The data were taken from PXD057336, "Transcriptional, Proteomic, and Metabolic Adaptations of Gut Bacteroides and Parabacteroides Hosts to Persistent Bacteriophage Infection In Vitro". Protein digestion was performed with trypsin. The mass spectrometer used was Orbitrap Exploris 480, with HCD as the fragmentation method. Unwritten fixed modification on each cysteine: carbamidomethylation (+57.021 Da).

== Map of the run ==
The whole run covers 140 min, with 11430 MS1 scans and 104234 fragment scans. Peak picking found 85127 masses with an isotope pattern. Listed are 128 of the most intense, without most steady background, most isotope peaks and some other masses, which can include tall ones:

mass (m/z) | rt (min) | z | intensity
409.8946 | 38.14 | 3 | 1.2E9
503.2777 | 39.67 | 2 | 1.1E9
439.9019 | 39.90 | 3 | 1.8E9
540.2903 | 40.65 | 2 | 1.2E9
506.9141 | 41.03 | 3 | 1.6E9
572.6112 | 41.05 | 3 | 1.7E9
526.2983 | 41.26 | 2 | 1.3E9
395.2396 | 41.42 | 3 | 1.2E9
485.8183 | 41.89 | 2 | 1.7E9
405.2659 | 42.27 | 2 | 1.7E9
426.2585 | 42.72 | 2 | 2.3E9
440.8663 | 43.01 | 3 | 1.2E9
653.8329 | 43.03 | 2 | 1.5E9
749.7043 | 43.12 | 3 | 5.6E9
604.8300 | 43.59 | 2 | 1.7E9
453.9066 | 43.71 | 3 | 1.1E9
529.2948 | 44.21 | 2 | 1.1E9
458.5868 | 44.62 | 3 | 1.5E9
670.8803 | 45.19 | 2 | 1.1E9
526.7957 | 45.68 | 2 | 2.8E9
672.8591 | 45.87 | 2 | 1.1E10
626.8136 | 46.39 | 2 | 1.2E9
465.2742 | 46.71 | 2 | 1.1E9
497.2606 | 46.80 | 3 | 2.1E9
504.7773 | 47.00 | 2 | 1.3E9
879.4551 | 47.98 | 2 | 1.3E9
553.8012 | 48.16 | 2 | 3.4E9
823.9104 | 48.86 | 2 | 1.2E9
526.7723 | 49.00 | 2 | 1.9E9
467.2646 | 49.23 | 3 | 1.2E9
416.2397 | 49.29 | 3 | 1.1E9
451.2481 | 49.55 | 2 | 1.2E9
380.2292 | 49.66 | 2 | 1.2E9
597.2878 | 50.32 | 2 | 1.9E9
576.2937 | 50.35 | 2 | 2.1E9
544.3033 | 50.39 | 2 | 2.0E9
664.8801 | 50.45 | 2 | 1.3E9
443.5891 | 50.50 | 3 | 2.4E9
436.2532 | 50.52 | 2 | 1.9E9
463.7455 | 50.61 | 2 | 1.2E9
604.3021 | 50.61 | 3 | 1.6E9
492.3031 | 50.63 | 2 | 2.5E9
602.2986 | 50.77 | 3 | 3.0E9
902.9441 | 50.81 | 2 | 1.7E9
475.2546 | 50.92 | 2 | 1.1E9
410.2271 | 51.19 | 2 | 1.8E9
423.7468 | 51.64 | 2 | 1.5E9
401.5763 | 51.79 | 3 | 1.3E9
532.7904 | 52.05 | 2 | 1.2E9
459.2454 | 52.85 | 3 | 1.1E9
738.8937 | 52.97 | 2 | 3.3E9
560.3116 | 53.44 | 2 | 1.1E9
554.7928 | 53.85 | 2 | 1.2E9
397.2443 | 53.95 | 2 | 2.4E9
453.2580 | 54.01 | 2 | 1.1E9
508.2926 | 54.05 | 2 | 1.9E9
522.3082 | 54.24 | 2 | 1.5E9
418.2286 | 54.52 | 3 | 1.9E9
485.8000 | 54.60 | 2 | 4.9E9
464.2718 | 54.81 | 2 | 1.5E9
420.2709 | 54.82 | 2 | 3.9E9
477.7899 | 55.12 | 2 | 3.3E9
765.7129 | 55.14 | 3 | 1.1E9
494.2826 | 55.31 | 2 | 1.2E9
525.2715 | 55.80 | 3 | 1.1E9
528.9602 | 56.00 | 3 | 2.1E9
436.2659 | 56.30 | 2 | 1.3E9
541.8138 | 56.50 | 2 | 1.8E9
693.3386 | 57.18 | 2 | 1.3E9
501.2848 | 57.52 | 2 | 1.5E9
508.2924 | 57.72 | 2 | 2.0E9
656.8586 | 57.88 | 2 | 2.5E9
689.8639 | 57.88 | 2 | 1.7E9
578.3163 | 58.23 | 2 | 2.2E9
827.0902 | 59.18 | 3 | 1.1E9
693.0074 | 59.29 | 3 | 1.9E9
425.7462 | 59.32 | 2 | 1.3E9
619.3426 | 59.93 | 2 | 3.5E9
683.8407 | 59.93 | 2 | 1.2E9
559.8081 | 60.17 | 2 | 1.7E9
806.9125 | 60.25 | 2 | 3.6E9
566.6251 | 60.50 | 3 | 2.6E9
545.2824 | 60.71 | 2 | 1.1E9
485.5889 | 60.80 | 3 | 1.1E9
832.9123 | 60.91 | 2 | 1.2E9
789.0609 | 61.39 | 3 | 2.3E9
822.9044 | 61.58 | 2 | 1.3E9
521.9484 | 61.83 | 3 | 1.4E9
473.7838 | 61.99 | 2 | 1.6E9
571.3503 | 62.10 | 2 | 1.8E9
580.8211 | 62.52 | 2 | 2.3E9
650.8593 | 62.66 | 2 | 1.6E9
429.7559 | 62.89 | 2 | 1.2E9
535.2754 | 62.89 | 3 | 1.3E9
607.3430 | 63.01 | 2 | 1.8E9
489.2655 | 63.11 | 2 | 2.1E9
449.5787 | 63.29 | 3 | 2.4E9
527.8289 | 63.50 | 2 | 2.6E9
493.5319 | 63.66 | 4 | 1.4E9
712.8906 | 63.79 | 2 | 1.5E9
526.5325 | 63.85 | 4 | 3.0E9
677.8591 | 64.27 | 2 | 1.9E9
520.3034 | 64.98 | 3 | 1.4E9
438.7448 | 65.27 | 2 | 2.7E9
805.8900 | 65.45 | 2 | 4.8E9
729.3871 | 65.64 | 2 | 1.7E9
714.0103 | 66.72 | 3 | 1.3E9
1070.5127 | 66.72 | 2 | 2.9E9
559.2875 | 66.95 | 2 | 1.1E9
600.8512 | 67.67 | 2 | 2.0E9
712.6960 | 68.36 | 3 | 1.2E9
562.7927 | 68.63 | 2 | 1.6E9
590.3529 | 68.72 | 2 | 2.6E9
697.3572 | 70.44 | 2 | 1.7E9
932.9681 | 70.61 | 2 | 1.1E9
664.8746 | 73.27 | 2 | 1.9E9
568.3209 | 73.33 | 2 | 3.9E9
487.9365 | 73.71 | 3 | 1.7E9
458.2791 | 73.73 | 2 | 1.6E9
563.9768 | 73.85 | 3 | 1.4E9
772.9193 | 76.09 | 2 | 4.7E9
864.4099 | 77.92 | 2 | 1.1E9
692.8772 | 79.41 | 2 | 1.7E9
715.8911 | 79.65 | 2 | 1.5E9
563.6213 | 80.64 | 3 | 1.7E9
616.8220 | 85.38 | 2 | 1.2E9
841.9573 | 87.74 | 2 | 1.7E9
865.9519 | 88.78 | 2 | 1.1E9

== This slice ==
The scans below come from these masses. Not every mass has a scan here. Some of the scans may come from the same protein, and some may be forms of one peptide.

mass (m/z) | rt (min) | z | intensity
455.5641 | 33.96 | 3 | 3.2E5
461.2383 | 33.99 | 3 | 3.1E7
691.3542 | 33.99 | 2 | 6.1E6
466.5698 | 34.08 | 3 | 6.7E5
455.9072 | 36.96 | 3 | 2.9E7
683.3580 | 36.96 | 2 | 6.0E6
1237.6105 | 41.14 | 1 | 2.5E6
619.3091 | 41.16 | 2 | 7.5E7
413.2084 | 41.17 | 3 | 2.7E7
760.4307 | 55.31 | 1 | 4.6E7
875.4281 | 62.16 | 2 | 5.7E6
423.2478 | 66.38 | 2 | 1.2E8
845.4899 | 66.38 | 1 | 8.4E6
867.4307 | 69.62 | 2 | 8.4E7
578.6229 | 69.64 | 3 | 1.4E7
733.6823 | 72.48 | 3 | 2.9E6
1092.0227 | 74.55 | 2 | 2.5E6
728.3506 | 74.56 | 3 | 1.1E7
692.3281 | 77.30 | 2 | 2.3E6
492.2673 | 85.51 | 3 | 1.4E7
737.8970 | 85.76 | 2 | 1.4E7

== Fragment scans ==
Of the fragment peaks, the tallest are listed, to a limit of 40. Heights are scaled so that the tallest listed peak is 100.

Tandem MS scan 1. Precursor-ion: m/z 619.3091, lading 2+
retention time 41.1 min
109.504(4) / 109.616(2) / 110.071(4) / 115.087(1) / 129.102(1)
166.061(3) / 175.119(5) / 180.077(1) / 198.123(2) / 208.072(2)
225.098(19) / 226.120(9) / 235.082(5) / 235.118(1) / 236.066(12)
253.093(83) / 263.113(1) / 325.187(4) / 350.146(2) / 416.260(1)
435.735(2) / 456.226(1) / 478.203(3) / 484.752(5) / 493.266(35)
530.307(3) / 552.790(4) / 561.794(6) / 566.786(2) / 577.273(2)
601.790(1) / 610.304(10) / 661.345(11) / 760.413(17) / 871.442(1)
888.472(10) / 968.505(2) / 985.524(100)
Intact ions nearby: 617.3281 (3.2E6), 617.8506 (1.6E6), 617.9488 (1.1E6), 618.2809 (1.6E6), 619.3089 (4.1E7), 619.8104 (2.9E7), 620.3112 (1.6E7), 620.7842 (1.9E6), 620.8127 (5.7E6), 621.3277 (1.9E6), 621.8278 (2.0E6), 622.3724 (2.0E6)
Hits:
- DHPQVMNAAVR, 0.99
Fragment matches:
* 110.071 = imm H
* 175.119 = y1
* 198.123 = internal PQ-28
* 225.098 = a2
* 226.120 = internal PQ
* 235.082 = b2-18
* 235.118 = internal HP
* 253.093 = b2
* 325.187 = internal PQV
* 350.146 = b3
* 416.260 = y4
* 456.226 = internal PQVM
* 478.203 = b4
* 484.752 = y9-17^2+
* 493.266 = y9^2+
* 530.307 = y5
* 561.794 = y10^2+
* 577.273 = b5
* 610.304 = p-18^2+
* 661.345 = y6
* 760.413 = y7
* 871.442 = y8-17
* 888.472 = y8
* 968.505 = y9-17
* 985.524 = y9

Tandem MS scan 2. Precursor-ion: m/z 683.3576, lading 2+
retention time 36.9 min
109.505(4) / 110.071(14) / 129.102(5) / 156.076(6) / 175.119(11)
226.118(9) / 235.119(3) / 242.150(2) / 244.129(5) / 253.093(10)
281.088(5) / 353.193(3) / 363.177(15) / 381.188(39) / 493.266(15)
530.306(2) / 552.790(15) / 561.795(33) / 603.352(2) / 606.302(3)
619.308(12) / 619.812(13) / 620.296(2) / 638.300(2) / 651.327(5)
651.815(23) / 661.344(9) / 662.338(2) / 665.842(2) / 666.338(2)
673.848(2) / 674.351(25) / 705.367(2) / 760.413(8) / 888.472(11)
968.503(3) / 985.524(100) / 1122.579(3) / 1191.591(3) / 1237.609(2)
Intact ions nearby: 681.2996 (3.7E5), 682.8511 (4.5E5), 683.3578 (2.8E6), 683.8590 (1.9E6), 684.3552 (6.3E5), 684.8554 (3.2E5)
Against scan 1, the neutral mass is about 128.10 Da heavier. The peaks in common include that scan's y1, y5, y6, y7, y8, y9, y9^2+ and y10^2+. Shifted by that mass: that scan's b2 to 381.188 (b3 here), b4 to 606.302 (b5 here), b5 to 705.367 (b6 here).
Hits:
- KDHPQVMNAAVR, 0.99
Fragment matches:
* 110.071 = imm H
* 175.119 = y1
* 226.118 = b2-18
* 235.119 = internal HP
* 242.150 = internal AAV
* 244.129 = b2
* 253.093 = internal DH
* 363.177 = b3-18
* 381.188 = b3
* 493.266 = y9^2+
* 530.306 = y5
* 561.795 = y10^2+
* 606.302 = b5
* 619.308 = y11^2+
* 619.812 = y11^2+ M+1
* 661.344 = y6
* 674.351 = p-18^2+
* 705.367 = b6
* 760.413 = y7
* 888.472 = y8
* 968.503 = y9-17
* 985.524 = y9
* 1122.579 = y10
* 1191.591 = b11
* 1237.609 = y11

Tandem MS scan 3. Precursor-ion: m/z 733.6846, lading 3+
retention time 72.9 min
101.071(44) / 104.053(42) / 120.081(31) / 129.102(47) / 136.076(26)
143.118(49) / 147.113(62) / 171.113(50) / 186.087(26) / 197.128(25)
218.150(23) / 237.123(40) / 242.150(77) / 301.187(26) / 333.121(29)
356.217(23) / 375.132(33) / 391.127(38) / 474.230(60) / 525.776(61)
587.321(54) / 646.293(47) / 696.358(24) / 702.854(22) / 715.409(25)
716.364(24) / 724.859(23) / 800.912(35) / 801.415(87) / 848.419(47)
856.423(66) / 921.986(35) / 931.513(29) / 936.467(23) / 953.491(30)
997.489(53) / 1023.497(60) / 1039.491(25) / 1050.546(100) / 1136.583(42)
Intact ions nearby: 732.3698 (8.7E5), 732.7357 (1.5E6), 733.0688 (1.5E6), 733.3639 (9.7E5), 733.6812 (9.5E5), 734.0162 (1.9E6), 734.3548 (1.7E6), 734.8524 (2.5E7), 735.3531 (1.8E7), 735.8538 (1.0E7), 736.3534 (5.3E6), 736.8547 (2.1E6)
Hits:
- M(ox)DQIPSKDSMPGSLYSDLAK, 0.65
- MDQIPSKDSM(ox)PGSLYSDLAK, 0.25
Too few site-determining ions to place the modification firmly.
Fragment matches under the best match:
* 101.071 = imm Q
* 104.053 = imm M
* 129.102 = y1-18
* 136.076 = imm Y
* 147.113 = y1
* 218.150 = y2
* 391.127 = b3
* 525.776 = y10^2+
* 696.358 = y6
* 848.419 = y16^2+
* 936.467 = y9-17
* 953.491 = y9
* 1050.546 = y10

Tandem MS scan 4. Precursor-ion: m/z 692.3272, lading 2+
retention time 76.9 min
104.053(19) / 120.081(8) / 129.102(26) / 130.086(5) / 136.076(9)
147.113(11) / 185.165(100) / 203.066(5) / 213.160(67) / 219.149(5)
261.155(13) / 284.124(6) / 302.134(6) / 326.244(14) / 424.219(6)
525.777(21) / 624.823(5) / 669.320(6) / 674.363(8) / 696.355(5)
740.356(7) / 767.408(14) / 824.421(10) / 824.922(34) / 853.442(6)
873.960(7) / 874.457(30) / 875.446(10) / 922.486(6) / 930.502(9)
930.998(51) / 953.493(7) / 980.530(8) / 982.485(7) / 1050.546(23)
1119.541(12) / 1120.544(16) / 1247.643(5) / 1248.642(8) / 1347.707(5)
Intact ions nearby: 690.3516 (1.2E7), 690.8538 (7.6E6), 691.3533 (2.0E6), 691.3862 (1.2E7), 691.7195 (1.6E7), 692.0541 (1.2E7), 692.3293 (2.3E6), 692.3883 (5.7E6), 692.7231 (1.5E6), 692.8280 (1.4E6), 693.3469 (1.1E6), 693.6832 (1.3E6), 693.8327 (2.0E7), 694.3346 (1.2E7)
Hits:
- DSMPGSLYSDLAK, 0.90
Fragment matches:
* 104.053 = imm M
* 129.102 = y1-18
* 130.086 = y1-17
* 136.076 = imm Y
* 147.113 = y1
* 203.066 = b2
* 525.777 = y10^2+
* 696.355 = y6
* 953.493 = y9
* 1050.546 = y10
Probable second peptide in the scan: LVLVDSVVKHELASSAYNK (3+, m/z 691.38): b2 213.160, y2 261.155, b3 326.244, y3 424.219, y6 669.320, y7 740.356, y8 853.442, y9 982.485, y10 1119.541, y11 1247.643

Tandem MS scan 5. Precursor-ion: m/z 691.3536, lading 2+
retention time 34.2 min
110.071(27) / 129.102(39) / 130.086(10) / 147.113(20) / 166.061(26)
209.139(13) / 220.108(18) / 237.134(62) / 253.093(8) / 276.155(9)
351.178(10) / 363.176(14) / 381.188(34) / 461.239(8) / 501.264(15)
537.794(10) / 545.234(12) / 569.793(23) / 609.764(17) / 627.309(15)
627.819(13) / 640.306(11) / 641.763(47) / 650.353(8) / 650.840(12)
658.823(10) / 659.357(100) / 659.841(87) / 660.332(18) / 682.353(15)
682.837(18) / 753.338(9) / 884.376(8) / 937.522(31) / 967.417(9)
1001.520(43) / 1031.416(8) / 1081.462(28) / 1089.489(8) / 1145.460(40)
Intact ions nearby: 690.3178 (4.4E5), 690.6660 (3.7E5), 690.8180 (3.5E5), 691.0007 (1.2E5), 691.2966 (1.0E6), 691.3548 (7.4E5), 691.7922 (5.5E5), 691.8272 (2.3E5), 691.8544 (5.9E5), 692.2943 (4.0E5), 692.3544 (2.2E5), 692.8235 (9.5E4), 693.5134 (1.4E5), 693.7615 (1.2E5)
Compared with scan 2, the neutral mass is about 15.99 Da heavier. The peaks in common include that scan's b3. Moved by the same mass, divided by the ion's charge: that scan's y9 to 1001.520, y9^2+ to 501.264, y10^2+ to 569.793, y11^2+ to 627.309.
Hits:
- KDHPQVM(ox)NAAVR, 0.90
Fragment matches:
* 110.071 = imm H
* 363.176 = b3-18
* 381.188 = b3
* 501.264 = y9^2+
* 537.794 = y10-64^2+
* 569.793 = y10^2+
* 627.309 = y11^2+
* 659.357 = p-64^2+
* 682.353 = p-18^2+
* 682.837 = p-17^2+
* 937.522 = y9-64
* 1001.520 = y9
Probable second peptide in the scan: VHNMM(ox)YENAEK (2+, m/z 691.29): y1 147.113, b2 237.134, y2 276.155, b3 351.178, y4 461.239, y6 753.338, y8 1031.416, y9 1145.460

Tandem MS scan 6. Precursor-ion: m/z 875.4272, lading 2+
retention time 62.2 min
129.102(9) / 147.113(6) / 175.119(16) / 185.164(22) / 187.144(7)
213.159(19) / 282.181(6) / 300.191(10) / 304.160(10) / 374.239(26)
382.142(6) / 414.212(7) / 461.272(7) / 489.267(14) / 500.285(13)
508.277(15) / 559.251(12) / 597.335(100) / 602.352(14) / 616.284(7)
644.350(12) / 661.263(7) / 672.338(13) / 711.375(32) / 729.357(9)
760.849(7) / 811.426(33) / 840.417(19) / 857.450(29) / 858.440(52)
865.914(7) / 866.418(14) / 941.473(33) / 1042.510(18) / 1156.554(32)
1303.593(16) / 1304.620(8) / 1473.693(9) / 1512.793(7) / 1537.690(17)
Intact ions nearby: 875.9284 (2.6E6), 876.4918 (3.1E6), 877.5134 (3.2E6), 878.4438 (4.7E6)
Hits:
- IVSFM(ox)NTTENPPVER, 0.99
Fragment matches:
* 175.119 = y1
* 185.164 = a2
* 213.159 = b2
* 282.181 = b3-18
* 300.191 = b3
* 304.160 = y2
* 382.142 = internal SFM(ox)
* 500.285 = y4
* 597.335 = y5
* 711.375 = y6
* 840.417 = y7
* 866.418 = p-18^2+
* 941.473 = y8
* 1042.510 = y9
* 1156.554 = y10
* 1303.593 = y11
* 1473.693 = y13-64
* 1537.690 = y13

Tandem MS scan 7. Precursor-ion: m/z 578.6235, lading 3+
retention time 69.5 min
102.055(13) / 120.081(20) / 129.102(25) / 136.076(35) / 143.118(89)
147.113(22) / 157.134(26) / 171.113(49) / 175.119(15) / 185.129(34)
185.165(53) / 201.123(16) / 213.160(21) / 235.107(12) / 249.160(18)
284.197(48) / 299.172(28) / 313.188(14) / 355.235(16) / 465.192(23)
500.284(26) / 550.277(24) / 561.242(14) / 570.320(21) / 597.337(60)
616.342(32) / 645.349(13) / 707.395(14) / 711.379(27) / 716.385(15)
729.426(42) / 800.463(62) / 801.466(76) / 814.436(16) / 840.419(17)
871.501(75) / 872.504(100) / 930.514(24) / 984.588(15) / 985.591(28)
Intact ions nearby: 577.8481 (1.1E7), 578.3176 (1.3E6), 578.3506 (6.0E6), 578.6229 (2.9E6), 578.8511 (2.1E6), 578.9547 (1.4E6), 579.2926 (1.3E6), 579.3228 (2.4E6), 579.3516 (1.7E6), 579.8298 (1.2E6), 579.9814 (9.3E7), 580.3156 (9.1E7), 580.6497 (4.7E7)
Against scan 6, this peptide measures about 15.99 Da lighter. Shared peaks include scan 6's b2, y1, y4, y5, y6 and y7.
Hits:
- IVSFMNTTENPPVER, 0.90
Fragment matches:
* 102.055 = imm E
* 120.081 = imm F
* 175.119 = y1
* 185.165 = a2
* 213.160 = b2
* 299.172 = y5^2+
* 500.284 = y4
* 597.337 = y5
* 711.379 = y6
* 840.419 = y7
Probable second peptide in the scan: GIIAALNANGIK (2+, m/z 577.85): y1 147.113, b2 171.113, b3 284.197, b4 355.235, y6 616.342, y7 729.426, y8 800.463, y9 871.501, y10 984.588

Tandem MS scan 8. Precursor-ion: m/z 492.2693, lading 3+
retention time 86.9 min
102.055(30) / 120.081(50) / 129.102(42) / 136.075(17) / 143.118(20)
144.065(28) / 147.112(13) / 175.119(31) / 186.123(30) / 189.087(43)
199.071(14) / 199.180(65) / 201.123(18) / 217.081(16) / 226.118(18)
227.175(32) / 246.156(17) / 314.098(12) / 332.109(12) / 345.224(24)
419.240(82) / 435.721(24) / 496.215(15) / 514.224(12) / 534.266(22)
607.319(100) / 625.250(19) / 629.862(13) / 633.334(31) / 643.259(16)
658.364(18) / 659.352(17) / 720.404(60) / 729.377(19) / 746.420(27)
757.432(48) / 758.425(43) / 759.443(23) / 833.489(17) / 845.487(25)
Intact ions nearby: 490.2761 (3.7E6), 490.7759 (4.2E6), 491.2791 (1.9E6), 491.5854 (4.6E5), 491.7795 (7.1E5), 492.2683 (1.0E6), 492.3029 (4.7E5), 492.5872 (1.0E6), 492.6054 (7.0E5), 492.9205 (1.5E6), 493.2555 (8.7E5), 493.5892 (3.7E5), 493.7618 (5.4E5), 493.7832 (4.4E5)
Hits:
- DTDIGKVIVDPFR, 0.99
Fragment matches:
* 120.081 = imm F
* 175.119 = y1
* 189.087 = a2
* 199.071 = b2-18
* 217.081 = b2
* 314.098 = b3-18
* 332.109 = b3
* 419.240 = y3
* 534.266 = y4
* 629.862 = y11^2+
* 633.334 = y5
* 729.377 = b7
* 746.420 = y6
* 845.487 = y7
Probable second peptide in the scan: EAANQELLDFVAR (3+, m/z 492.58): y2 246.156, y3 345.224, b5 514.224, y5 607.319, y6 720.404, y7 833.489

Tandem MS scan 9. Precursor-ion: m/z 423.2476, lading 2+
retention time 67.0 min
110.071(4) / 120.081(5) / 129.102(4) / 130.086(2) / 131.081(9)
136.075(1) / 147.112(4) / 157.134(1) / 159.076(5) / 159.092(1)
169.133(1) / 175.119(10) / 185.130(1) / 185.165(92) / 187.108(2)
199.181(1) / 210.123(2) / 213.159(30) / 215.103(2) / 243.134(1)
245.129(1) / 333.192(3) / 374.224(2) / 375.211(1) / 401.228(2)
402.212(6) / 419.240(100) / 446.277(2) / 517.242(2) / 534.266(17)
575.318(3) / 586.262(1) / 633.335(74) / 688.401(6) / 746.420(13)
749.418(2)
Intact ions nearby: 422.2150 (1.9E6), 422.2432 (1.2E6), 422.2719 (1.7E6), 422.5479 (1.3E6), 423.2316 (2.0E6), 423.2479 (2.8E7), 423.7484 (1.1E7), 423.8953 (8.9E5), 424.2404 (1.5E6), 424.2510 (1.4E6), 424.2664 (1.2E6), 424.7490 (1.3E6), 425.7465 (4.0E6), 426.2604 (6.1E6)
Compared with scan 8, the neutral mass is about 629.31 Da lighter. The peaks in common include that scan's y1, y3, y4, y5 and y6.
Hits:
- VIVDPFR, 0.99
Fragment matches:
* 120.081 = imm F
* 175.119 = y1
* 185.165 = a2
* 187.108 = internal VD-28
* 213.159 = b2
* 215.103 = internal VD
* 245.129 = internal PF
* 401.228 = y3-18
* 402.212 = y3-17
* 419.240 = y3
* 517.242 = y4-17
* 534.266 = y4
* 633.335 = y5
* 746.420 = y6

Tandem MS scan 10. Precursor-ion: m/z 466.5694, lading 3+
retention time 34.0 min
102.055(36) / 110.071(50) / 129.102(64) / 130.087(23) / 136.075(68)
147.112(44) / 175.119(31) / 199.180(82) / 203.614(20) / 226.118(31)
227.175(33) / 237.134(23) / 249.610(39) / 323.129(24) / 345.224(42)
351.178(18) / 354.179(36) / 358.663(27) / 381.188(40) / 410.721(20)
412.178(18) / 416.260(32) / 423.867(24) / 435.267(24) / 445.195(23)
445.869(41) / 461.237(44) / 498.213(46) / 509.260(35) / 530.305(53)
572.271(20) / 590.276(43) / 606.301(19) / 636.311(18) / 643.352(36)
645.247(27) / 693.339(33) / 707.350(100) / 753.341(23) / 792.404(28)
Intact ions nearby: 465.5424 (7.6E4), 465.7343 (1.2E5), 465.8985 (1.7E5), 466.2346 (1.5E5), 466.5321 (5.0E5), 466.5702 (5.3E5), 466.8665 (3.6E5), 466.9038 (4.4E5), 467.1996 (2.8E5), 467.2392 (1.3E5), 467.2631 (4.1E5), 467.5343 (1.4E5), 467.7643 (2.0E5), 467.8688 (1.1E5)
Relative to scan 2, this peptide measures about 31.99 Da heavier. The peaks in common include scan 2's b3, b5, y1 and y5. Shifted by that mass, divided by the ion's charge: scan 2's y6 to 693.339, y7 to 792.404, y9^2+ to 509.260.
Hits:
- KDHPQVM(diox)NAAVR, 0.90
Fragment matches:
* 110.071 = imm H
* 175.119 = y1
* 226.118 = b2-18
* 345.224 = y3
* 381.188 = b3
* 416.260 = y4
* 509.260 = y9^2+
* 530.305 = y5
* 606.301 = b5
* 693.339 = y6
* 792.404 = y7

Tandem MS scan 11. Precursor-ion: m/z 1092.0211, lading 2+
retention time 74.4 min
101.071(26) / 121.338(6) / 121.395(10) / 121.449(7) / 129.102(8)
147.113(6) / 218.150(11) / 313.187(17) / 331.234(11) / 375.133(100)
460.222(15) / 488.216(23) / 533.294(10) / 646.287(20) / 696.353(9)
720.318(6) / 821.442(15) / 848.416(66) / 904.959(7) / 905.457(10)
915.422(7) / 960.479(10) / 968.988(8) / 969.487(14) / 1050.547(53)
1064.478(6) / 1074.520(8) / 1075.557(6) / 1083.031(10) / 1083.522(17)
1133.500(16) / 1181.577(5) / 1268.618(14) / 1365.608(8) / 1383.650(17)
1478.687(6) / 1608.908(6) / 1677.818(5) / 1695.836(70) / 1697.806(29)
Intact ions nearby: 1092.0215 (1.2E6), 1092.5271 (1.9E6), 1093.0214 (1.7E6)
Against scan 4, this peptide measures about 799.39 Da heavier. Shared peaks include scan 4's y1, y6 and y10.
Hits:
- MDQIPSKDSMPGSLYSDLAK, 0.99
Fragment matches:
* 101.071 = imm Q
* 129.102 = y1-18
* 147.113 = y1
* 218.150 = y2
* 313.187 = internal PSK
* 331.234 = y3
* 375.133 = b3
* 460.222 = a4
* 488.216 = b4
* 533.294 = y5
* 646.287 = internal PSKDSM
* 696.353 = y6
* 848.416 = y16^2+
* 904.959 = y17^2+
* 905.457 = y17^2+ M+1
* 915.422 = b8
* 960.479 = y18-17^2+
* 968.988 = y18^2+
* 969.487 = y18^2+ M+1
* 1050.547 = y10
* 1133.500 = b10
* 1181.577 = y11
* 1268.618 = y12
* 1383.650 = y13
* 1677.818 = y16-18
* 1695.836 = y16

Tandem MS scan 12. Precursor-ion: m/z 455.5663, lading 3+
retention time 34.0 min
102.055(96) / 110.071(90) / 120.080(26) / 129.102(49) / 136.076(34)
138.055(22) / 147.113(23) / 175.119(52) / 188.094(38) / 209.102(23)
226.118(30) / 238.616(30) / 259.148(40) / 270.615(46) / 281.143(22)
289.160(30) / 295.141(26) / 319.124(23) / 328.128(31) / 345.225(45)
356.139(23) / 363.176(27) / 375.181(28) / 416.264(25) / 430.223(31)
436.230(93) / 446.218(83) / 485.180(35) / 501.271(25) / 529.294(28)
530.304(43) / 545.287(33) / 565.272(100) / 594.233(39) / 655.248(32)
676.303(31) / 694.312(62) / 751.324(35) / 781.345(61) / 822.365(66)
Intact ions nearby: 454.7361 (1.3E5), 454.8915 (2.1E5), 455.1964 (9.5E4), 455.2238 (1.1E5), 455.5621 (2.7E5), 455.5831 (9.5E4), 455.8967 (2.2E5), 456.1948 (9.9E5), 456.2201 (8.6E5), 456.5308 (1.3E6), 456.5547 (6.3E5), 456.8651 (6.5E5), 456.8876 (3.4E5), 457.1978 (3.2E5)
Hits:
- KDHPQ(-nh3)VM(ox)NAAVR, 0.35
Fragment matches:
* 110.071 = imm H
* 175.119 = y1
* 226.118 = b2-18
* 295.141 = b5^2+
* 345.225 = y3
* 363.176 = b3-18
* 416.264 = y4
* 530.304 = y5

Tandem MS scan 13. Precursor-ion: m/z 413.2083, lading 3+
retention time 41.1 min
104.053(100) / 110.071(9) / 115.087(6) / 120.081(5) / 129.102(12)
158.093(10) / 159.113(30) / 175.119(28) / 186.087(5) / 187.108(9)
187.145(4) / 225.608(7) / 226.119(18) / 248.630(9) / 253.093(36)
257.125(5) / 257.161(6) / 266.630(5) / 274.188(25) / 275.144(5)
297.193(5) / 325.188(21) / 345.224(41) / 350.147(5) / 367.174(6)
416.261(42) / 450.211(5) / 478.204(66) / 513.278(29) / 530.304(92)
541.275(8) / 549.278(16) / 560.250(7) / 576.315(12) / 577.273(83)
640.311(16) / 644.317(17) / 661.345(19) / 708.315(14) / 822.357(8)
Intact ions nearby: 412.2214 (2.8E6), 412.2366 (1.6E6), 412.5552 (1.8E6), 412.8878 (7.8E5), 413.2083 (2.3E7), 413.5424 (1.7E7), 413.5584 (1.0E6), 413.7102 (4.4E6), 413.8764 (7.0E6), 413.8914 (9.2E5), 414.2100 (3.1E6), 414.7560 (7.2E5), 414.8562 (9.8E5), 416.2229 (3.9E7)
The same neutral mass as scan 1, at another charge and at about the same time. Recurring here: that scan's b2, b3, b4, b5, y1, y4, y5 and y6.
Hits:
- DHPQVMNAAVR, 0.99
Fragment matches:
* 104.053 = imm M
* 110.071 = imm H
* 158.093 = y1-17
* 175.119 = y1
* 186.087 = internal NA
* 226.119 = internal PQ
* 253.093 = b2
* 257.125 = internal NAA
* 257.161 = y2-17
* 274.188 = y2
* 325.188 = internal PQV
* 345.224 = y3
* 350.147 = b3
* 416.261 = y4
* 450.211 = a4
* 478.204 = b4
* 513.278 = y5-17
* 530.304 = y5
* 549.278 = a5
* 560.250 = b5-17
* 577.273 = b5
* 644.317 = y6-17
* 661.345 = y6
* 708.315 = b6
* 822.357 = b7

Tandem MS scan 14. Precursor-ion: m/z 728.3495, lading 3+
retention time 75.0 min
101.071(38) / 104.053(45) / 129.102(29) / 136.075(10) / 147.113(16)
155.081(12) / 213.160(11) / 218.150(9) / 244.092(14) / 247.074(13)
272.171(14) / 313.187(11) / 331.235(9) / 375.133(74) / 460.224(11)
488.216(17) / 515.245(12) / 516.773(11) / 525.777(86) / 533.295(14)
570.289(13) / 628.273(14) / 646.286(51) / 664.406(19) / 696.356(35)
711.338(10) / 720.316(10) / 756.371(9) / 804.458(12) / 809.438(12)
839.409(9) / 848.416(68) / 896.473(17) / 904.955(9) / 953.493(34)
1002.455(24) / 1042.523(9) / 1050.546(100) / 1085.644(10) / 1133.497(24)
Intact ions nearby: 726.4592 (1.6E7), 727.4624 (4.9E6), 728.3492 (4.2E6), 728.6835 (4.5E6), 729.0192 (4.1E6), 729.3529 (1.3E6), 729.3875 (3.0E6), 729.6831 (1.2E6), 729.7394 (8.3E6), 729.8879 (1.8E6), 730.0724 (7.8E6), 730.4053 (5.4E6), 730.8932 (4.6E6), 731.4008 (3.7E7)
The same neutral mass as scan 11, in a different charge state. Recurring here: scan 11's y1, y2, y3, y5, y6, y10, y16^2+ and y17^2+.
Hits:
- MDQIPSKDSMPGSLYSDLAK, 0.99
Fragment matches:
* 101.071 = imm Q
* 104.053 = imm M
* 129.102 = y1-18
* 136.075 = imm Y
* 147.113 = y1
* 155.081 = internal PG
* 218.150 = y2
* 244.092 = internal DQ
* 247.074 = b2
* 313.187 = internal PSK
* 331.235 = y3
* 375.133 = b3
* 460.224 = a4
* 488.216 = b4
* 515.245 = internal PSKDS
* 516.773 = y10-18^2+
* 525.777 = y10^2+
* 533.295 = y5
* 646.286 = internal PSKDSM
* 696.356 = y6
* 756.371 = y14^2+
* 809.438 = y7
* 839.409 = y16-18^2+
* 848.416 = y16^2+
* 896.473 = y8
* 904.955 = y17^2+
* 953.493 = y9
* 1002.455 = b9
* 1050.546 = y10
* 1133.497 = b10

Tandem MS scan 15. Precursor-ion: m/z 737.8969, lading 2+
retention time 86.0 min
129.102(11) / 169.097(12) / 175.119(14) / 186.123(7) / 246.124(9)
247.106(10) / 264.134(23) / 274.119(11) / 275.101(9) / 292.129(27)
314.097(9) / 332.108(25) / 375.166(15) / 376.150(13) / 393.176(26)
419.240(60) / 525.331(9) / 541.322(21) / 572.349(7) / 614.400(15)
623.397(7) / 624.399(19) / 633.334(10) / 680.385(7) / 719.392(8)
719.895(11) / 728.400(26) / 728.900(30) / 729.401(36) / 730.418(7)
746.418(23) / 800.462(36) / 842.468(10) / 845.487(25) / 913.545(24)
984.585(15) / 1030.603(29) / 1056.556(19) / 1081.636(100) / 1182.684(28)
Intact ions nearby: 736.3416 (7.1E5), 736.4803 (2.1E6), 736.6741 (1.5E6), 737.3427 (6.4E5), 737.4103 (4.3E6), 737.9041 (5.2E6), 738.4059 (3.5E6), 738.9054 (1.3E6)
Same neutral mass as scan 8, at another charge. Shared peaks include scan 8's b3, y1, y3, y5, y6 and y7.
Hits:
- DTDIGKVIVDPFR, 0.99
Fragment matches:
* 175.119 = y1
* 186.123 = internal GK
* 314.097 = b3-18
* 332.108 = b3
* 419.240 = y3
* 572.349 = y10^2+
* 633.334 = y5
* 680.385 = y12^2+
* 728.900 = p-18^2+
* 729.401 = p-18^2+ M+1
* 746.418 = y6
* 842.468 = b8
* 845.487 = y7
* 1030.603 = y9
* 1056.556 = b10

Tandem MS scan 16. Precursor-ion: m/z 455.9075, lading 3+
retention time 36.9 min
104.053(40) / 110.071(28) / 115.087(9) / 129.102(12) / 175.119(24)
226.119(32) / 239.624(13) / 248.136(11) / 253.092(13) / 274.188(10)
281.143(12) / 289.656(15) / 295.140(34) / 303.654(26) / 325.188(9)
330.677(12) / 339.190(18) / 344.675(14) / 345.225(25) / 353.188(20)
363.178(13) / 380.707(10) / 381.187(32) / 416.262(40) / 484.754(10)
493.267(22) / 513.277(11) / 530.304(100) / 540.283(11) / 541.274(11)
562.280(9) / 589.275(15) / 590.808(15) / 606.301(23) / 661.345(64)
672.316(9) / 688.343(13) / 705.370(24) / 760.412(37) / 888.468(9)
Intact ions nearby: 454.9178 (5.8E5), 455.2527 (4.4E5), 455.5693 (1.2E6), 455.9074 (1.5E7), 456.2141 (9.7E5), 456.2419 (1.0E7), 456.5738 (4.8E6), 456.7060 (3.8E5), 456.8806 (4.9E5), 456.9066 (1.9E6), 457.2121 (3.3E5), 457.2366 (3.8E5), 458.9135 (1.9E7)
Same neutral mass as scan 2, at another charge and at about the same time. The peaks in common include scan 2's b5, b6, y1, y5, y6, y7, y8 and y9^2+.
Hits:
- KDHPQVMNAAVR, 0.99
Fragment matches:
* 104.053 = imm M
* 110.071 = imm H
* 175.119 = y1
* 226.119 = b2-18
* 239.624 = b4^2+
* 253.092 = internal DH
* 274.188 = y2
* 295.140 = b5-17^2+
* 303.654 = b5^2+
* 325.188 = internal PQV
* 344.675 = b6-17^2+
* 345.225 = y3
* 353.188 = b6^2+
* 363.178 = b3-18
* 380.707 = y7^2+
* 381.187 = b3
* 416.262 = y4
* 484.754 = y9-17^2+
* 493.267 = y9^2+
* 513.277 = y5-17
* 530.304 = y5
* 589.275 = b5-17
* 606.301 = b5
* 661.345 = y6
* 688.343 = b6-17
* 705.370 = b6
* 760.412 = y7
* 888.468 = y8

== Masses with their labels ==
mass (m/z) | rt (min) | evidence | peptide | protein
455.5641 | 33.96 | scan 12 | KDHPQ(-nh3)VM(ox)NAAVR (only a guess) | ntpB, if the peptide is right
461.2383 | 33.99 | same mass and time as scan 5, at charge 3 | KDHPQVM(ox)NAAVR | ntpB
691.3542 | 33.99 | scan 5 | KDHPQVM(ox)NAAVR | ntpB
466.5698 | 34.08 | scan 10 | KDHPQVM(diox)NAAVR | ntpB
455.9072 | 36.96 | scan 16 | KDHPQVMNAAVR | ntpB
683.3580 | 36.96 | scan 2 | KDHPQVMNAAVR | ntpB
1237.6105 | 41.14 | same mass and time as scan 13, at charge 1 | DHPQVMNAAVR | ntpB
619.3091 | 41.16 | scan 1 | DHPQVMNAAVR | ntpB
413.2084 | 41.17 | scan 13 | DHPQVMNAAVR | ntpB
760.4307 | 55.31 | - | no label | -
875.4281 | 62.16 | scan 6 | IVSFM(ox)NTTENPPVER | ntpB
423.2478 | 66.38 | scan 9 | VIVDPFR | ntpB
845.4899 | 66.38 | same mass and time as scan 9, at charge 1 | VIVDPFR | ntpB
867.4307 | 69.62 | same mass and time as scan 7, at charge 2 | IVSFMNTTENPPVER | ntpB
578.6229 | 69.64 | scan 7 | IVSFMNTTENPPVER | ntpB
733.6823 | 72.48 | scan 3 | M(ox)DQIPSKDSMPGSLYSDLAK (site uncertain) | ntpB
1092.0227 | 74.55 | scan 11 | MDQIPSKDSMPGSLYSDLAK | ntpB
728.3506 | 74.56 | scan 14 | MDQIPSKDSMPGSLYSDLAK | ntpB
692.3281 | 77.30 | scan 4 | DSMPGSLYSDLAK | ntpB
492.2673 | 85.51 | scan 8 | DTDIGKVIVDPFR | ntpB
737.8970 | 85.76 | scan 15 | DTDIGKVIVDPFR | ntpB

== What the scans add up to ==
- Scans 1, 2, 3, 4, 5, 6, 7, 8, 9, 10, 11, 13, 14, 15 and 16: 7 peptides of V-type sodium ATPase subunit B (ntpB, A0A6N2UQY2, Bacteroides intestinalis). These scans cover residues 198-212, 255-274, 322-334 and 350-361 of its 442 residues. Scan 12 may belong here too.